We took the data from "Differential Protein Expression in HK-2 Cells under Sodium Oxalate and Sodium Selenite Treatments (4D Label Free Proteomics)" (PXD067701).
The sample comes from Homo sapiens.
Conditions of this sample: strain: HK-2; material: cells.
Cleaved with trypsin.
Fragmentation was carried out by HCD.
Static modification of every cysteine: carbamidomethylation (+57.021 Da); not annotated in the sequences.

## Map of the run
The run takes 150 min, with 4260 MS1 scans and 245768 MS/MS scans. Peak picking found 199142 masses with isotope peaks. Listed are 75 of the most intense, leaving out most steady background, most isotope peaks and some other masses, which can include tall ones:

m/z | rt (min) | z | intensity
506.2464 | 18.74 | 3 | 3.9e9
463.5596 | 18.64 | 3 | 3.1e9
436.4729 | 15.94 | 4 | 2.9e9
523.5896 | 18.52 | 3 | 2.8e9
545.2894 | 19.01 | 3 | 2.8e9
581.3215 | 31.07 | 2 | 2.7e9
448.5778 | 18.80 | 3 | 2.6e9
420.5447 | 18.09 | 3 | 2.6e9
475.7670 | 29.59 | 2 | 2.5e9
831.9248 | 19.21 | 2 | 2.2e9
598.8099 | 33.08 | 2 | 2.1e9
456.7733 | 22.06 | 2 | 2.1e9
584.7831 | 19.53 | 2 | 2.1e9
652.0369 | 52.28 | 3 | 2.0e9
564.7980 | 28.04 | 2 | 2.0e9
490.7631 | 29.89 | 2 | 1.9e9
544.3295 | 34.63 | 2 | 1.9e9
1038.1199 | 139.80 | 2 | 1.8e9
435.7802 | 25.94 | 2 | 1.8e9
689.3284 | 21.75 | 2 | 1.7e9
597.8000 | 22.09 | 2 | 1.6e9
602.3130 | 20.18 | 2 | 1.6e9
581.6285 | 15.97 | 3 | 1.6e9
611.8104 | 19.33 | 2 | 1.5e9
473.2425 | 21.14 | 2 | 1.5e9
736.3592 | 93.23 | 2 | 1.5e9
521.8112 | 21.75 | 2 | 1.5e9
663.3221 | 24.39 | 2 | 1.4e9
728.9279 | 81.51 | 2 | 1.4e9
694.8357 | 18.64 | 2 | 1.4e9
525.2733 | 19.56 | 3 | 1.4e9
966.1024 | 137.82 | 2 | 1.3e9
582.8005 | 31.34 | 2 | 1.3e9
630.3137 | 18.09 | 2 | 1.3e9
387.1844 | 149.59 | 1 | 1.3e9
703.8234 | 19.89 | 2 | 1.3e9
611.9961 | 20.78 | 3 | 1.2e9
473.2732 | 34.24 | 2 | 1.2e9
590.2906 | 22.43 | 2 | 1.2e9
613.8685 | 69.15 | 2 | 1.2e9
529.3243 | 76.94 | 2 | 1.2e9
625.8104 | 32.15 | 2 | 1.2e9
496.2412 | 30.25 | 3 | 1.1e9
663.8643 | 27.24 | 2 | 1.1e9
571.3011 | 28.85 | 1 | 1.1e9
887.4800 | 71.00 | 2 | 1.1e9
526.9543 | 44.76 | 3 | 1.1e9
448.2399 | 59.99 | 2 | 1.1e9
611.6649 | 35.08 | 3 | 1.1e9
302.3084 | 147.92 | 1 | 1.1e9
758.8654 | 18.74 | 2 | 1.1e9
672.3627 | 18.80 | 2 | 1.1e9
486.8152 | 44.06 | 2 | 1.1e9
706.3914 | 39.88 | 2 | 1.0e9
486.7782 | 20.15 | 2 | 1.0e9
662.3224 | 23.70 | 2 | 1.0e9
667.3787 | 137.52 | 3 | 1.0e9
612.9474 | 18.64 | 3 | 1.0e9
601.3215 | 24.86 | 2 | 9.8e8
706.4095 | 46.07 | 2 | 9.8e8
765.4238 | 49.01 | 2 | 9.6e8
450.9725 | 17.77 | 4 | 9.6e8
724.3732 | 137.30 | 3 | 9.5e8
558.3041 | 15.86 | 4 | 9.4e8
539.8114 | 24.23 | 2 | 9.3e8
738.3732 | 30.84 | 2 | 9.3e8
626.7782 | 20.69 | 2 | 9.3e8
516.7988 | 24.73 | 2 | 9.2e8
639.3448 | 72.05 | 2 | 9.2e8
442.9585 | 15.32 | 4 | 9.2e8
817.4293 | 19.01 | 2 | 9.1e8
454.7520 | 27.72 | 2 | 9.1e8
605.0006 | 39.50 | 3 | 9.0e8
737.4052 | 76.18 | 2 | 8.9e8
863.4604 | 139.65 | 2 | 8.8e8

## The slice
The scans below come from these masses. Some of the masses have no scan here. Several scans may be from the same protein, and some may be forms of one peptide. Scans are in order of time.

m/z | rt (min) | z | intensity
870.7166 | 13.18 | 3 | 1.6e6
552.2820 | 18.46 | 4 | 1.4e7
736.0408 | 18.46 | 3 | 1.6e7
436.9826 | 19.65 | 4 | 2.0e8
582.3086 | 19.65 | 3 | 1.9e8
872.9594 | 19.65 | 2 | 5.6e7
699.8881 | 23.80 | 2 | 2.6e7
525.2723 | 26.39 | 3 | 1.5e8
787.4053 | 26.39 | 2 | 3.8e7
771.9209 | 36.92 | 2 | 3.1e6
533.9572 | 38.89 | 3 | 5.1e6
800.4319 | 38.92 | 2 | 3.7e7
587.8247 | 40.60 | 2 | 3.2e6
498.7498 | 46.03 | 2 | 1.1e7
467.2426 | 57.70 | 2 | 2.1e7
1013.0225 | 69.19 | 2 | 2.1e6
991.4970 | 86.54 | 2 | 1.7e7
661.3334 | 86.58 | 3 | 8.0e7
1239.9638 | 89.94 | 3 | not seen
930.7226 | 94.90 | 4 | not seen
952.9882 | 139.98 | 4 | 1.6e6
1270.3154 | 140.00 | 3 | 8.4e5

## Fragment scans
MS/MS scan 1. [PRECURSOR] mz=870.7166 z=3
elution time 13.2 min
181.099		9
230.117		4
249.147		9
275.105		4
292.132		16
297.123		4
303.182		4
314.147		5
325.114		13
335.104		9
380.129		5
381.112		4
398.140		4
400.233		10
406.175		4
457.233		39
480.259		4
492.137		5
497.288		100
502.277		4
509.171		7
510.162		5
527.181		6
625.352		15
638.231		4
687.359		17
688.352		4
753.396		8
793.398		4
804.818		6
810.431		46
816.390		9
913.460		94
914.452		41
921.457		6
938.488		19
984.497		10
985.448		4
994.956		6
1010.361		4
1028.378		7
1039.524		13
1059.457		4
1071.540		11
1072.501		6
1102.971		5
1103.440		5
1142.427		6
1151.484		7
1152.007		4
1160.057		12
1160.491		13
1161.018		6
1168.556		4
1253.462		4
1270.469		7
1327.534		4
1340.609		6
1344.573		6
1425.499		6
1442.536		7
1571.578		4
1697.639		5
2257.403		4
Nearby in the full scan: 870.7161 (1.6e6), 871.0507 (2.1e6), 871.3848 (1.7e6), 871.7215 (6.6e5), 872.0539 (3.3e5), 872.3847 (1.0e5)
Peaks accounted for:
y4 2+ 249.147
y2 303.182
internal QGQ 314.147
y3 400.233
y4-NH3 480.259
y4 497.288
b5-H2O 509.171
b5 527.181
y5 625.352
y6 753.396
y7-NH3 793.398
y7 810.431
y8-NH3 921.457
y8 938.488
b9-H2O 1010.361
b9 1028.378
y9 1039.524
b10 1142.427
y10 1168.556
b11-NH3 1253.462
b11 1270.469
y12 1340.609
b13-NH3 1425.499
b13 1442.536
b14 1571.578
Candidate sequences:
- ED[-18.0106]GNEEDKENQGDETQGQQPPQR (confidence 55%)
- E[-18.0106]DGNEEDKENQGDETQGQQPPQR (confidence 25%)
The fragments leave the site open.

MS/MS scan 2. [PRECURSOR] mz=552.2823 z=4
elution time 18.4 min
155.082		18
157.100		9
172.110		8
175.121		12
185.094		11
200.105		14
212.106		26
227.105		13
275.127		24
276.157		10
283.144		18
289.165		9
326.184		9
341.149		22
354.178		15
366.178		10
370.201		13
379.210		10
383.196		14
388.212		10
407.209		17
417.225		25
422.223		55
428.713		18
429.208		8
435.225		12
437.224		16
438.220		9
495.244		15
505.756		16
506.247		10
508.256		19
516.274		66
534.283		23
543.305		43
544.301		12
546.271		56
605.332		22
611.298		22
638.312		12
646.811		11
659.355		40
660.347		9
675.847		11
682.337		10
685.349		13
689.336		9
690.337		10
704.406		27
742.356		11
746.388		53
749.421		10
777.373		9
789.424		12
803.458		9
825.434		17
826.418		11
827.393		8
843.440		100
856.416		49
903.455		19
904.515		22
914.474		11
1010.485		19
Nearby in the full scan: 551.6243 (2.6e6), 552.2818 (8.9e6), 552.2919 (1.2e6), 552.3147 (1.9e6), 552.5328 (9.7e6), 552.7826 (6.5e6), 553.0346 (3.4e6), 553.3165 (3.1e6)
Peaks accounted for:
internal PG 155.082
internal PS-CO 157.100
y1 175.121
internal PS 185.094
internal GAA 200.105
internal NP 212.106
internal PE 227.105
b2 275.127
internal PGGA 283.144
y2 289.165
internal PEN 341.149
internal PGGAA 354.178
internal NPGP 366.178
b3-H2O 370.201
internal HLQ 379.210
b3 388.212
y3 417.225
y7 2+ 422.223
b7 2+ 428.713
b9 2+ 505.756
b4 516.274
y4 546.271
b12 2+ 611.298
b13-NH3 2+ 638.312
b13 2+ 646.811
y5 659.355
y14 2+ 675.847
b14 2+ 682.337
y6 746.388
y7-H2O 825.434
y7-NH3 826.418
y7 843.440
b7 856.416
y8 914.474
b9 1010.485
Candidate sequences:
- HHLQPENPGPGGAAPSLEQNR (confidence 99%)

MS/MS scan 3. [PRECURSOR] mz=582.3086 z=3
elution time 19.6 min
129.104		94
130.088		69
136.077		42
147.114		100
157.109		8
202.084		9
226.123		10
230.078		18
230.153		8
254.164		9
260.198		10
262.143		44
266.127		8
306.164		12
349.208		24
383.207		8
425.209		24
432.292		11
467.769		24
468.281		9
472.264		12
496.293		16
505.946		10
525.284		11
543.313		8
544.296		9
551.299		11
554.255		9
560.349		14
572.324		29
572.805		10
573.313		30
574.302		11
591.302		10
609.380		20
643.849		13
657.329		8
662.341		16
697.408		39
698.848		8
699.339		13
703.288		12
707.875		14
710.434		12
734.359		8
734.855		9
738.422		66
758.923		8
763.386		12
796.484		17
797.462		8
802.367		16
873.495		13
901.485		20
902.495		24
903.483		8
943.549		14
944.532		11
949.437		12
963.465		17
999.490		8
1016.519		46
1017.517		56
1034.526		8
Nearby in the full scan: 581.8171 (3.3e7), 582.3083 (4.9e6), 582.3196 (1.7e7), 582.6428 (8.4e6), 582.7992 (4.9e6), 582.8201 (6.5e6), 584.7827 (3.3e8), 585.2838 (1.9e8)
Peaks accounted for:
y1-H2O 129.104
y1-NH3 130.088
y1 147.114
a2 202.084
b2 230.078
y2 260.198
y6 2+ 349.208
y4 432.292
y12 3+ 472.264
y13 3+ 505.946
y5-NH3 543.313
y14 3+ 544.296
y5 560.349
y11 2+ 643.849
b11 2+ 657.329
y6 697.408
b12-H2O 2+ 698.848
b12-NH3 2+ 699.339
b6 703.288
b13-H2O 2+ 734.359
b13-NH3 2+ 734.855
y7 796.484
b7 802.367
y8 943.549
b8 949.437
Candidate sequences:
- NDTKEDVFVHQTAIK (confidence 99%)

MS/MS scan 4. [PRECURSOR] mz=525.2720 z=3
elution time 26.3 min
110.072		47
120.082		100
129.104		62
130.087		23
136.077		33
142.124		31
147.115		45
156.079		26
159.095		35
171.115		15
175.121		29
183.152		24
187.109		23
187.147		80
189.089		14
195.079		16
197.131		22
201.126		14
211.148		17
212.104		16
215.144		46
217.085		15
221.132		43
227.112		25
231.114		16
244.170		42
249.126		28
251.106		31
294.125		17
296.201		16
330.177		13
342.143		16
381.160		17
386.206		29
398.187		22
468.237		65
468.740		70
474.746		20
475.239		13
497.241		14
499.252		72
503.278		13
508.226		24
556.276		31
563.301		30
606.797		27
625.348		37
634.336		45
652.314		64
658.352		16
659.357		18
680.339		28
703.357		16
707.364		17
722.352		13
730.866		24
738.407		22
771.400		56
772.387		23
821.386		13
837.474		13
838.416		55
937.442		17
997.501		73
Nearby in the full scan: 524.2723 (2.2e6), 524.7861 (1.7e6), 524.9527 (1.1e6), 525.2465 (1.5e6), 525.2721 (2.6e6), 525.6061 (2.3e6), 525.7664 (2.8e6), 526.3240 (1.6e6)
Peaks accounted for:
Imm-H 110.072
Imm-F 120.082
y1 175.121
a2 187.147
b2-H2O 197.131
b2 215.144
y7 2+ 386.206
b9-H2O 2+ 497.241
y9 2+ 499.252
y10 2+ 556.276
y5 563.301
y11 2+ 606.797
y6 634.336
y12 2+ 680.339
y13-NH3 2+ 722.352
y13 2+ 730.866
y7 771.400
y9 997.501
Candidate sequences:
- ITFTNPEHASVAMR (confidence 99%)

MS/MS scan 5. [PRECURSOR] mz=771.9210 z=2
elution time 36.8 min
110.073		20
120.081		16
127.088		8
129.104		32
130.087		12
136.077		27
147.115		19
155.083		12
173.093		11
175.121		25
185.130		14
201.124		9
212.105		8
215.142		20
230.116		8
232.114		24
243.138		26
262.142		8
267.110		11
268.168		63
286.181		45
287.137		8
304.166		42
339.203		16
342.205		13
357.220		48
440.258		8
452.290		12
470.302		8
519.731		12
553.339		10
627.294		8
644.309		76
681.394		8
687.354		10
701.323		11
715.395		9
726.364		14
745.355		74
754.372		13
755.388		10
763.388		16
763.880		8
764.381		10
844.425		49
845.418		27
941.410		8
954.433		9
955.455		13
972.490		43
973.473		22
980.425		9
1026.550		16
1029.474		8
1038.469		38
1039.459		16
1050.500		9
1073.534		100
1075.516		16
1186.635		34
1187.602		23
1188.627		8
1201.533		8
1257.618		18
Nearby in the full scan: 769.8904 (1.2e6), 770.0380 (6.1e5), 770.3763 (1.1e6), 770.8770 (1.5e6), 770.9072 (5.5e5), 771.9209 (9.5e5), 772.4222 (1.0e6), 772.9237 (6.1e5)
Peaks accounted for:
b2-H2O 155.083
b2 173.093
y1 175.121
internal LA 185.130
internal VT 201.124
internal TQ-H2O 212.105
internal TL 215.142
internal TQ 230.116
b3-H2O 268.168
b3 286.181
y2-NH3 287.137
y2 304.166
b4-H2O 339.203
b4 357.220
b5-H2O 452.290
b5 470.302
b6-H2O 553.339
y5 644.309
b7-H2O 681.394
y6 745.355
y7 844.425
y8-NH3 955.455
y8 972.490
y9 1073.534
y10 1186.635
Candidate sequences:
- ATLALTQVTPQDER (confidence 99%)

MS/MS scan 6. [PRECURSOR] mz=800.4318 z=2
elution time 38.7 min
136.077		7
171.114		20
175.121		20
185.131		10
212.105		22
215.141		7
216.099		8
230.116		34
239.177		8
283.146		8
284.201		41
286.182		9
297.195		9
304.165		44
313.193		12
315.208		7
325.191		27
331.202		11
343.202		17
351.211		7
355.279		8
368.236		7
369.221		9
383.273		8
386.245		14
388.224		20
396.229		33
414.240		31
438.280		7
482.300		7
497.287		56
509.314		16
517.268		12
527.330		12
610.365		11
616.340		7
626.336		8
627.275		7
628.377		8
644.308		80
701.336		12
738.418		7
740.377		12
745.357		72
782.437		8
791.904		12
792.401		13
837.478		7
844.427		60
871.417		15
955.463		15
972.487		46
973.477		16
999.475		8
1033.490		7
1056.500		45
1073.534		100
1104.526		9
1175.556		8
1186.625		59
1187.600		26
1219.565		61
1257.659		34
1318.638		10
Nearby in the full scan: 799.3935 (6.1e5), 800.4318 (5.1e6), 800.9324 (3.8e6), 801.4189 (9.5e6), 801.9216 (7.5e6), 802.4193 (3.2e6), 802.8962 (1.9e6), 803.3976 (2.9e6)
Relative to scan 5, the neutral mass is about 57.02 Da heavier. The peaks in common include scan 5's y1, y2, y5, y6, y7, y8, y9 and y10. Moved by the same mass: scan 5's b2 to 230.116 (b3 here), b3 to 343.202 (b4 here), b4 to 414.240 (b5 here), b5 to 527.330 (b6 here).
Peaks accounted for:
y1 175.121
internal LA 185.131
b3-H2O 212.105
internal TL 215.141
b3 230.116
internal ATL 286.182
y2 304.165
a4 315.208
b4-H2O 325.191
b4 343.202
a5 386.245
b5-H2O 396.229
b5 414.240
b6-H2O 509.314
b6 527.330
b7-H2O 610.365
y5-NH3 627.275
b7 628.377
y5 644.308
b8-H2O 738.418
y6 745.357
y7 844.427
y8-NH3 955.463
y8 972.487
y9-NH3 1056.500
y9 1073.534
y10 1186.625
y11 1257.659
Candidate sequences:
- GATLALTQVTPQDER (confidence 99%)
Apparently also in the isolation window: VALVYGQMNEPPGAR (2+, m/z 801.42): b2 171.114, b3 284.201, y5 497.287, y6 626.336, y7 740.377, y8 871.417, y9 999.475, y11 1219.565, y12 1318.638

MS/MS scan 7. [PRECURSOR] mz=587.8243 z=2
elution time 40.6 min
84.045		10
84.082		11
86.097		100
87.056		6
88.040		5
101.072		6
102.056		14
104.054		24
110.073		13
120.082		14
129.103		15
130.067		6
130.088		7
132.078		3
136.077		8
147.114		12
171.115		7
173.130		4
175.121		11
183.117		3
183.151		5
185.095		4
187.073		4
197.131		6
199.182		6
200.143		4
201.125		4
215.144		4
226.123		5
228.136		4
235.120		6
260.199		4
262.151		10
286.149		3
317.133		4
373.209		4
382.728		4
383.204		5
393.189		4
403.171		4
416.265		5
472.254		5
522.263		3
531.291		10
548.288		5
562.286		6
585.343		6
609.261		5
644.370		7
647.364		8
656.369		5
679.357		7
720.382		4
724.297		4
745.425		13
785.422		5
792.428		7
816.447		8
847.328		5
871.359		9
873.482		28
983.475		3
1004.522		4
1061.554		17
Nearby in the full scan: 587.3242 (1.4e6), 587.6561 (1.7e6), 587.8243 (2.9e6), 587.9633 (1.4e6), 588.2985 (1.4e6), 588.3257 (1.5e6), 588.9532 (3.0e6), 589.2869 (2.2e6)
Peaks accounted for:
Imm-Q-NH3 84.045
Imm-L/I 86.097
Imm-D 88.040
Imm-Q 101.072
Imm-M 104.054
b2 171.115
y1 175.121
y2-NH3 286.149
y6 2+ 373.209
y3 416.265
y10-H2O 2+ 522.263
y4 531.291
y5 644.370
y6 745.425
y7 816.447
y8 873.482
b10-NH3 983.475
y9 1004.522
y10 1061.554
Candidate sequences:
- IGMGATLDIQR (confidence 99%)

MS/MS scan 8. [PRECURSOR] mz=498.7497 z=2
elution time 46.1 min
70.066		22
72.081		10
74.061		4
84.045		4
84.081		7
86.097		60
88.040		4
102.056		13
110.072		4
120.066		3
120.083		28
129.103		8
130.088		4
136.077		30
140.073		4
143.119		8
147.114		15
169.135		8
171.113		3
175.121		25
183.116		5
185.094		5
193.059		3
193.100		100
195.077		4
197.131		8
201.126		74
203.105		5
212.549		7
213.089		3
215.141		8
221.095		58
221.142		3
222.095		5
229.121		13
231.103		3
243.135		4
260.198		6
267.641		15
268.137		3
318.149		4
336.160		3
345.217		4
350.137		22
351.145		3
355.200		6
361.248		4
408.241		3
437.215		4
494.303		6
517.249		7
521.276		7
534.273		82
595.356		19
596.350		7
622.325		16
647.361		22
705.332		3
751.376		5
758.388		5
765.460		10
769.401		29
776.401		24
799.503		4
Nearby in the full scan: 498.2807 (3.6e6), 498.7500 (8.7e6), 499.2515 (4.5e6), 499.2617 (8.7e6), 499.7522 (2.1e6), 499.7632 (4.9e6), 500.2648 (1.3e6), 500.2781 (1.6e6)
Peaks accounted for:
Imm-P 70.066
Imm-E-H2O 84.045
Imm-L/I 86.097
Imm-D 88.040
Imm-E 102.056
Imm-F 120.083
Imm-Y 136.077
y1 175.121
a2 193.100
internal EL-CO 215.141
b2 221.095
internal EL 243.135
y4 2+ 267.641
b3 350.137
y3 437.215
y4-NH3 517.249
y4 534.273
y5 647.361
y6-H2O 758.388
y6 776.401
Candidate sequences:
- GYELPFDR (confidence 98%)

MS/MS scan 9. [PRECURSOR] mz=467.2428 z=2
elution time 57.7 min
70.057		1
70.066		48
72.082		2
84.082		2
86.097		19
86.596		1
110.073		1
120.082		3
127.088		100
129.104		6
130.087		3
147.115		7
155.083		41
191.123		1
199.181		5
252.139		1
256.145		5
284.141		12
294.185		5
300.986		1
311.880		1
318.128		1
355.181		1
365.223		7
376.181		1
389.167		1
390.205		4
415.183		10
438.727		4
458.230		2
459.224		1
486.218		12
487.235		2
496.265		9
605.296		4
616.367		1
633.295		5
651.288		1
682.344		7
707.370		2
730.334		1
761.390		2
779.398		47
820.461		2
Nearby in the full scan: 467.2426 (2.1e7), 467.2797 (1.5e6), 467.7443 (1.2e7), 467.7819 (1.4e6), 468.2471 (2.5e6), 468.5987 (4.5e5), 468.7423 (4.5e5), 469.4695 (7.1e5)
Peaks accounted for:
Imm-P 70.066
Imm-K-NH3 84.082
Imm-F 120.082
a2 127.088
y1-H2O 129.104
y1-NH3 130.087
y1 147.115
b2 155.083
b3 252.139
internal PW 284.141
y2 294.185
internal WM 318.128
y3 365.223
internal WMA 389.167
y6 2+ 390.205
internal PWM 415.183
y7 2+ 438.727
precursor-H2O 2+ 458.230
y4 496.265
internal PWMAF 633.295
y5 682.344
y6 779.398
Candidate sequences:
- GPPWMAFK (confidence 99%)

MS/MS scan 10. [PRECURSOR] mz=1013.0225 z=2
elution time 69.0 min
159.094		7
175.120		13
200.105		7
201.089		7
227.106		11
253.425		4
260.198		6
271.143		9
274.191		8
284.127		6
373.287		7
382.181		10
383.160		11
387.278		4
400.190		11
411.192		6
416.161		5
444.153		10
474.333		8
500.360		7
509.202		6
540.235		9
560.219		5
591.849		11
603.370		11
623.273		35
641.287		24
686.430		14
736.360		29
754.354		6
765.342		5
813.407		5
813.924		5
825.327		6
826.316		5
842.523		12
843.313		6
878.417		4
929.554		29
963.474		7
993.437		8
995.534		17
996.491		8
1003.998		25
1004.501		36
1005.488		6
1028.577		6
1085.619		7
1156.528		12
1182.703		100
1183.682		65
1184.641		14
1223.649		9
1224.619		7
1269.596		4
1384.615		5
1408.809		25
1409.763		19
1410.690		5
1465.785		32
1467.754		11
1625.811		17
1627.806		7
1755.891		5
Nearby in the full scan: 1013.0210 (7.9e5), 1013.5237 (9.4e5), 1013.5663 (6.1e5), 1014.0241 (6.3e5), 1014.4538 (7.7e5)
Peaks accounted for:
y1 175.120
b2 200.105
internal AE 201.089
internal PE 227.106
b3 271.143
y2 274.191
internal GPE 284.127
b4-H2O 382.181
b4-NH3 383.160
y3 387.278
b4 400.190
y4 500.360
b5 560.219
y12 2+ 591.849
y6 686.430
y16 2+ 813.407
b8-H2O 825.327
b8-NH3 826.316
y8 842.523
y9 929.554
precursor-H2O 2+ 1003.998
precursor-NH3 2+ 1004.501
y11 1085.619
y12 1182.703
y14 1408.809
y15 1465.785
y16 1625.811
Candidate sequences:
- QAAECGPEPGVSGVGELIVR (confidence 99%)

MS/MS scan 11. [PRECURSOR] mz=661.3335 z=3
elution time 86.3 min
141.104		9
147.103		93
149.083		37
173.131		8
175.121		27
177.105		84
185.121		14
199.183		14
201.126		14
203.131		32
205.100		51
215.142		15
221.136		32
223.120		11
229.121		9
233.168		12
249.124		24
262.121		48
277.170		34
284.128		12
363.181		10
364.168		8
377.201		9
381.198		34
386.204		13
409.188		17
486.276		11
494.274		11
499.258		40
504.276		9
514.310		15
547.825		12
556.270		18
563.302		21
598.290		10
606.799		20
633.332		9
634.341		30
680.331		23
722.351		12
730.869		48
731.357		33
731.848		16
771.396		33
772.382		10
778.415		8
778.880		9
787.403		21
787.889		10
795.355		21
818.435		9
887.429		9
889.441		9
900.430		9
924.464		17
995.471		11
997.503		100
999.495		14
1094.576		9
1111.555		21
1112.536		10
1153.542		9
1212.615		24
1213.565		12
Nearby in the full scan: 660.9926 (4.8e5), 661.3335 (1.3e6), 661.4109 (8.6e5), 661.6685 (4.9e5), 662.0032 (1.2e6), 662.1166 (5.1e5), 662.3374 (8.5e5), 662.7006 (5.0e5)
Against scan 4, this peptide measures about 408.18 Da heavier. The peaks in common include scan 4's y7, y7 2+, y9, y9 2+, y10 2+, y11 2+, y12 2+ and y13 2+.
Peaks accounted for:
y1 175.121
a2 177.105
b2 205.100
internal IT 215.142
internal TF 249.124
b3 262.121
internal PEH 364.168
y3 377.201
a4 381.198
y7 2+ 386.204
b4 409.188
y9 2+ 499.258
y10 2+ 556.270
y5 563.302
y11-NH3 2+ 598.290
y11 2+ 606.799
y6 634.341
y12 2+ 680.331
y13-NH3 2+ 722.351
y13 2+ 730.869
y7 771.396
y14-NH3 2+ 778.880
y14 2+ 787.403
y16 2+ 889.441
y8 900.430
y9 997.503
y10 1111.555
y11 1212.615
Candidate sequences:
- GFGFITFTNPEHASVAMR (confidence 99%)

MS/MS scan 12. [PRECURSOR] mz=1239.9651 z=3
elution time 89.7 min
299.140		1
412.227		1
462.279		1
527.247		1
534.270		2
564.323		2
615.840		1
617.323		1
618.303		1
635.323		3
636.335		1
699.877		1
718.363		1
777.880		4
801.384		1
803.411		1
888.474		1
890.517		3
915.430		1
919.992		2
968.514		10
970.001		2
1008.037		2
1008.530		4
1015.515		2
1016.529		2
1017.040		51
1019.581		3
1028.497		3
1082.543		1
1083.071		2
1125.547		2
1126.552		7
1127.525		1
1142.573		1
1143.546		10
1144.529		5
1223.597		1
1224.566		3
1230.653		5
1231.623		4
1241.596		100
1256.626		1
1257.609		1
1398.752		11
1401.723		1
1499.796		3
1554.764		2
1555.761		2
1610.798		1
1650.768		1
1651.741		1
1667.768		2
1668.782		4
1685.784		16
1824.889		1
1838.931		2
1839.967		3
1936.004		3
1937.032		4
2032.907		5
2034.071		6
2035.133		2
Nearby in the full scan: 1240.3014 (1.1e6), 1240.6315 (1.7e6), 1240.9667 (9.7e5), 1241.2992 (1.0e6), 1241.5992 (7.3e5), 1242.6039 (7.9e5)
Peaks accounted for:
y4 462.279
internal PPPNQ 534.270
y11 2+ 615.840
internal PPPNQT 635.323
y13 2+ 699.877
b15 2+ 777.880
b8 801.384
y8 890.517
b9 915.430
y17 2+ 919.992
y18 2+ 968.514
y19-H2O 2+ 1008.037
y19-NH3 2+ 1008.530
y19 2+ 1017.040
b10 1028.497
y20 2+ 1082.543
b11-H2O 1125.547
b11 1143.546
y11 1230.653
y13 1398.752
y14 1499.796
b15 1554.764
b15 iso1 1555.761
y15-NH3 1610.798
b16-H2O 1667.768
b16-NH3 1668.782
b16 1685.784
y17 1838.931
y18 1936.004
Candidate sequences:
- GTAAENKENLDPSNLMPPPNQTPAPDQPFALSTVR (confidence 90%)

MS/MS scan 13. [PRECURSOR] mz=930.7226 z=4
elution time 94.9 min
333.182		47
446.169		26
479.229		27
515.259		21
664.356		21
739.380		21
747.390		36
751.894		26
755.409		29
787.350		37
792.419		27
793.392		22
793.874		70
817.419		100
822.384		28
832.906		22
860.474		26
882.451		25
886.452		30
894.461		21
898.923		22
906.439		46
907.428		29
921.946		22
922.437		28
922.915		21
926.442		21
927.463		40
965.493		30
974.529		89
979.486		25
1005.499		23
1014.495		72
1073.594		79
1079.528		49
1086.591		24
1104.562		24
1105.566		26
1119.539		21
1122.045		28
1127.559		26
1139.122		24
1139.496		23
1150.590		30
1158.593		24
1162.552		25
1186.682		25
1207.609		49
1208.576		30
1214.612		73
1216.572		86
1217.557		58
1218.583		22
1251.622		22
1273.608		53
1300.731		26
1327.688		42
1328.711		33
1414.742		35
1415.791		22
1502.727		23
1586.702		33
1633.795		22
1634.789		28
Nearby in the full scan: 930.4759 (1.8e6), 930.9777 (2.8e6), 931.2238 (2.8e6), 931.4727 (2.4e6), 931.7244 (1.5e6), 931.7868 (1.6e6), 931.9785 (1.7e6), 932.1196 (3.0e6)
Peaks accounted for:
y9 926.442
b16 2+ 927.463
y15-H2O 1502.727
b31-H2O 2+ 1633.795
Candidate sequences:
- KMRVM[+15.9949]SNLVEHNGVLESEAGQPQALGSSGTCSSLK via the M+2 peak (confidence 20%)
- KM[+15.9949]RVMSNLVEHNGVLESEAGQPQALGSSGTCSSLK via the M+2 peak (confidence 20%)
The fragments leave the site open.

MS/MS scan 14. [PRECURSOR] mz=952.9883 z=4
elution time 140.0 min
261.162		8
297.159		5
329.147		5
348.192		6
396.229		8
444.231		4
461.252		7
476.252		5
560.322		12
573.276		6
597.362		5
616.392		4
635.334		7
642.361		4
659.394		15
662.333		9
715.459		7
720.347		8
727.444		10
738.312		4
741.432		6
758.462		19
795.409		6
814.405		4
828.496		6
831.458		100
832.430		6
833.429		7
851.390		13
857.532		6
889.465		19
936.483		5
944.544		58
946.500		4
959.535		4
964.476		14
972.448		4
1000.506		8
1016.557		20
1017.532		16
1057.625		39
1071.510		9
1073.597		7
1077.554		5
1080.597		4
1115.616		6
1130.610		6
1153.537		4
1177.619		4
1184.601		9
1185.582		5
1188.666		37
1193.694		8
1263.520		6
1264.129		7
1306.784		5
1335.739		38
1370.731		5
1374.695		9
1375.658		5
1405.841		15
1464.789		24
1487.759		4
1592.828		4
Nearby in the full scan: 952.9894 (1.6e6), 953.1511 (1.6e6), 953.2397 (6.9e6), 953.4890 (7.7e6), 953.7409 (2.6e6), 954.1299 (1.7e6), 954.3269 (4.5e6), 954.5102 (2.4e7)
Peaks accounted for:
b2 261.162
internal EQA 329.147
y10 3+ 396.229
y3-NH3 444.231
y3 461.252
y4 560.322
y5-NH3 642.361
y5 659.394
y6-NH3 741.432
y6 758.462
y15 2+ 831.458
y7 857.532
y9 1073.597
Candidate sequences:
- LFVGGLNFNTDEQALEDHFSSFGPISEVVVVK[+43.0058]DR (confidence 35%)

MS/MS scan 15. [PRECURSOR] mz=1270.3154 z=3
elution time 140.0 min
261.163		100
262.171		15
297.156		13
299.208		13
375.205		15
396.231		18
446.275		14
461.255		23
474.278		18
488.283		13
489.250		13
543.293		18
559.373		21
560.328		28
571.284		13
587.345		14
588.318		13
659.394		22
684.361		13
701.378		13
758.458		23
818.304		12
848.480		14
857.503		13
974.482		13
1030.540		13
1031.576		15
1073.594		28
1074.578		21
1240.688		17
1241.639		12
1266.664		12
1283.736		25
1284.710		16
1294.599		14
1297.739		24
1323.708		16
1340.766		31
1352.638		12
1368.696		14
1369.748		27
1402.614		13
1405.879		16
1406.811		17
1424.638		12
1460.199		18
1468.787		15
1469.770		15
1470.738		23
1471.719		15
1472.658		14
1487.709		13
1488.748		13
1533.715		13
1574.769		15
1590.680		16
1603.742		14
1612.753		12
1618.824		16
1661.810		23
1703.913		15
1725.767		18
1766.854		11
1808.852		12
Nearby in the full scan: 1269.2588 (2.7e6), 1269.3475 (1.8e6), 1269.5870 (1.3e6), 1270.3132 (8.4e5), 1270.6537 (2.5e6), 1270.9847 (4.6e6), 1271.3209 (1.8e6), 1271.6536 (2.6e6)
Peaks accounted for:
b2 261.163
internal LNF 375.205
y3 461.255
b5 474.278
internal LNFN 489.250
y4-NH3 543.293
y4 560.328
b6 587.345
y5 659.394
b7-NH3 684.361
y6 758.458
b8 848.480
y7 857.503
y9 1073.594
y11 1283.736
y12-NH3 1323.708
y12 1340.766
b14-H2O 1488.748
b33-H2O 2+ 1808.852
Candidate sequences:
- LFVGGLNFNTDEQALEDHFSSFGPISEVVVVK[+43.0058]DR (confidence 40%)

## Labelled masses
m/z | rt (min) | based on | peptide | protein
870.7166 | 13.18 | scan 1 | ED[-18.0106]GNEEDKENQGDETQGQQPPQR (uncertain) | YBX1, if the peptide is right
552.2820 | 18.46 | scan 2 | HHLQPENPGPGGAAPSLEQNR | RRP1B
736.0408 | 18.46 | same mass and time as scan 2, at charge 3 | HHLQPENPGPGGAAPSLEQNR | RRP1B
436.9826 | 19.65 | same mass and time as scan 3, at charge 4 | NDTKEDVFVHQTAIK | YBX1 (or a close relative)
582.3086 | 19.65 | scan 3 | NDTKEDVFVHQTAIK | YBX1 (or a close relative)
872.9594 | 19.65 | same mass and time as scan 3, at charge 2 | NDTKEDVFVHQTAIK | YBX1 (or a close relative)
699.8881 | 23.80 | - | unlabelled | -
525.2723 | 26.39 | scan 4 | ITFTNPEHASVAMR | RBM3
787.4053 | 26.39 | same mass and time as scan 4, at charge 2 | ITFTNPEHASVAMR | RBM3
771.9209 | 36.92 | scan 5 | ATLALTQVTPQDER | MCAM
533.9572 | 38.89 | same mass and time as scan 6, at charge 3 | GATLALTQVTPQDER | MCAM
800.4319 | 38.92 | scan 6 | GATLALTQVTPQDER | MCAM
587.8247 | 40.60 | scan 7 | IGMGATLDIQR | UBAC2
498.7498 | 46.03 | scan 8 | GYELPFDR | HCCS
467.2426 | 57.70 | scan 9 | GPPWMAFK | MCAM
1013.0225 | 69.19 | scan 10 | QAAECGPEPGVSGVGELIVR | RDH14
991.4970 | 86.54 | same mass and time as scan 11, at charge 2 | GFGFITFTNPEHASVAMR | RBM3
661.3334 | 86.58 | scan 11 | GFGFITFTNPEHASVAMR | RBM3
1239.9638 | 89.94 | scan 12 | GTAAENKENLDPSNLMPPPNQTPAPDQPFALSTVR | HCCS
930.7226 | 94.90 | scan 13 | KMRVM[+15.9949]SNLVEHNGVLESEAGQPQALGSSGTCSSLK via the M+2 peak (only a guess) | RRP1B, if the peptide is right
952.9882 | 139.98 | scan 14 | LFVGGLNFNTDEQALEDHFSSFGPISEVVVVK[+43.0058]DR (only a guess) | RBM3, if the peptide is right
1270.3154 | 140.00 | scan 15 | LFVGGLNFNTDEQALEDHFSSFGPISEVVVVK[+43.0058]DR (only a guess) | RBM3, if the peptide is right

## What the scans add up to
- Scans 4 and 11: 2 peptides of RNA-binding protein 3 (RBM3, P98179). These scans cover residues 48-65 of its 157 residues. Scans 14 and 15 may belong here too.
- Scans 5, 6 and 9: 3 peptides of Cell surface glycoprotein MUC18 (MCAM, P43121). These scans cover residues 98-112 and 429-436 of its 646 residues.
- Scans 8 and 12: 2 peptides of Holocytochrome c-type synthase (HCCS, P53701). These scans cover residues 70-104 and 203-210 of its 268 residues.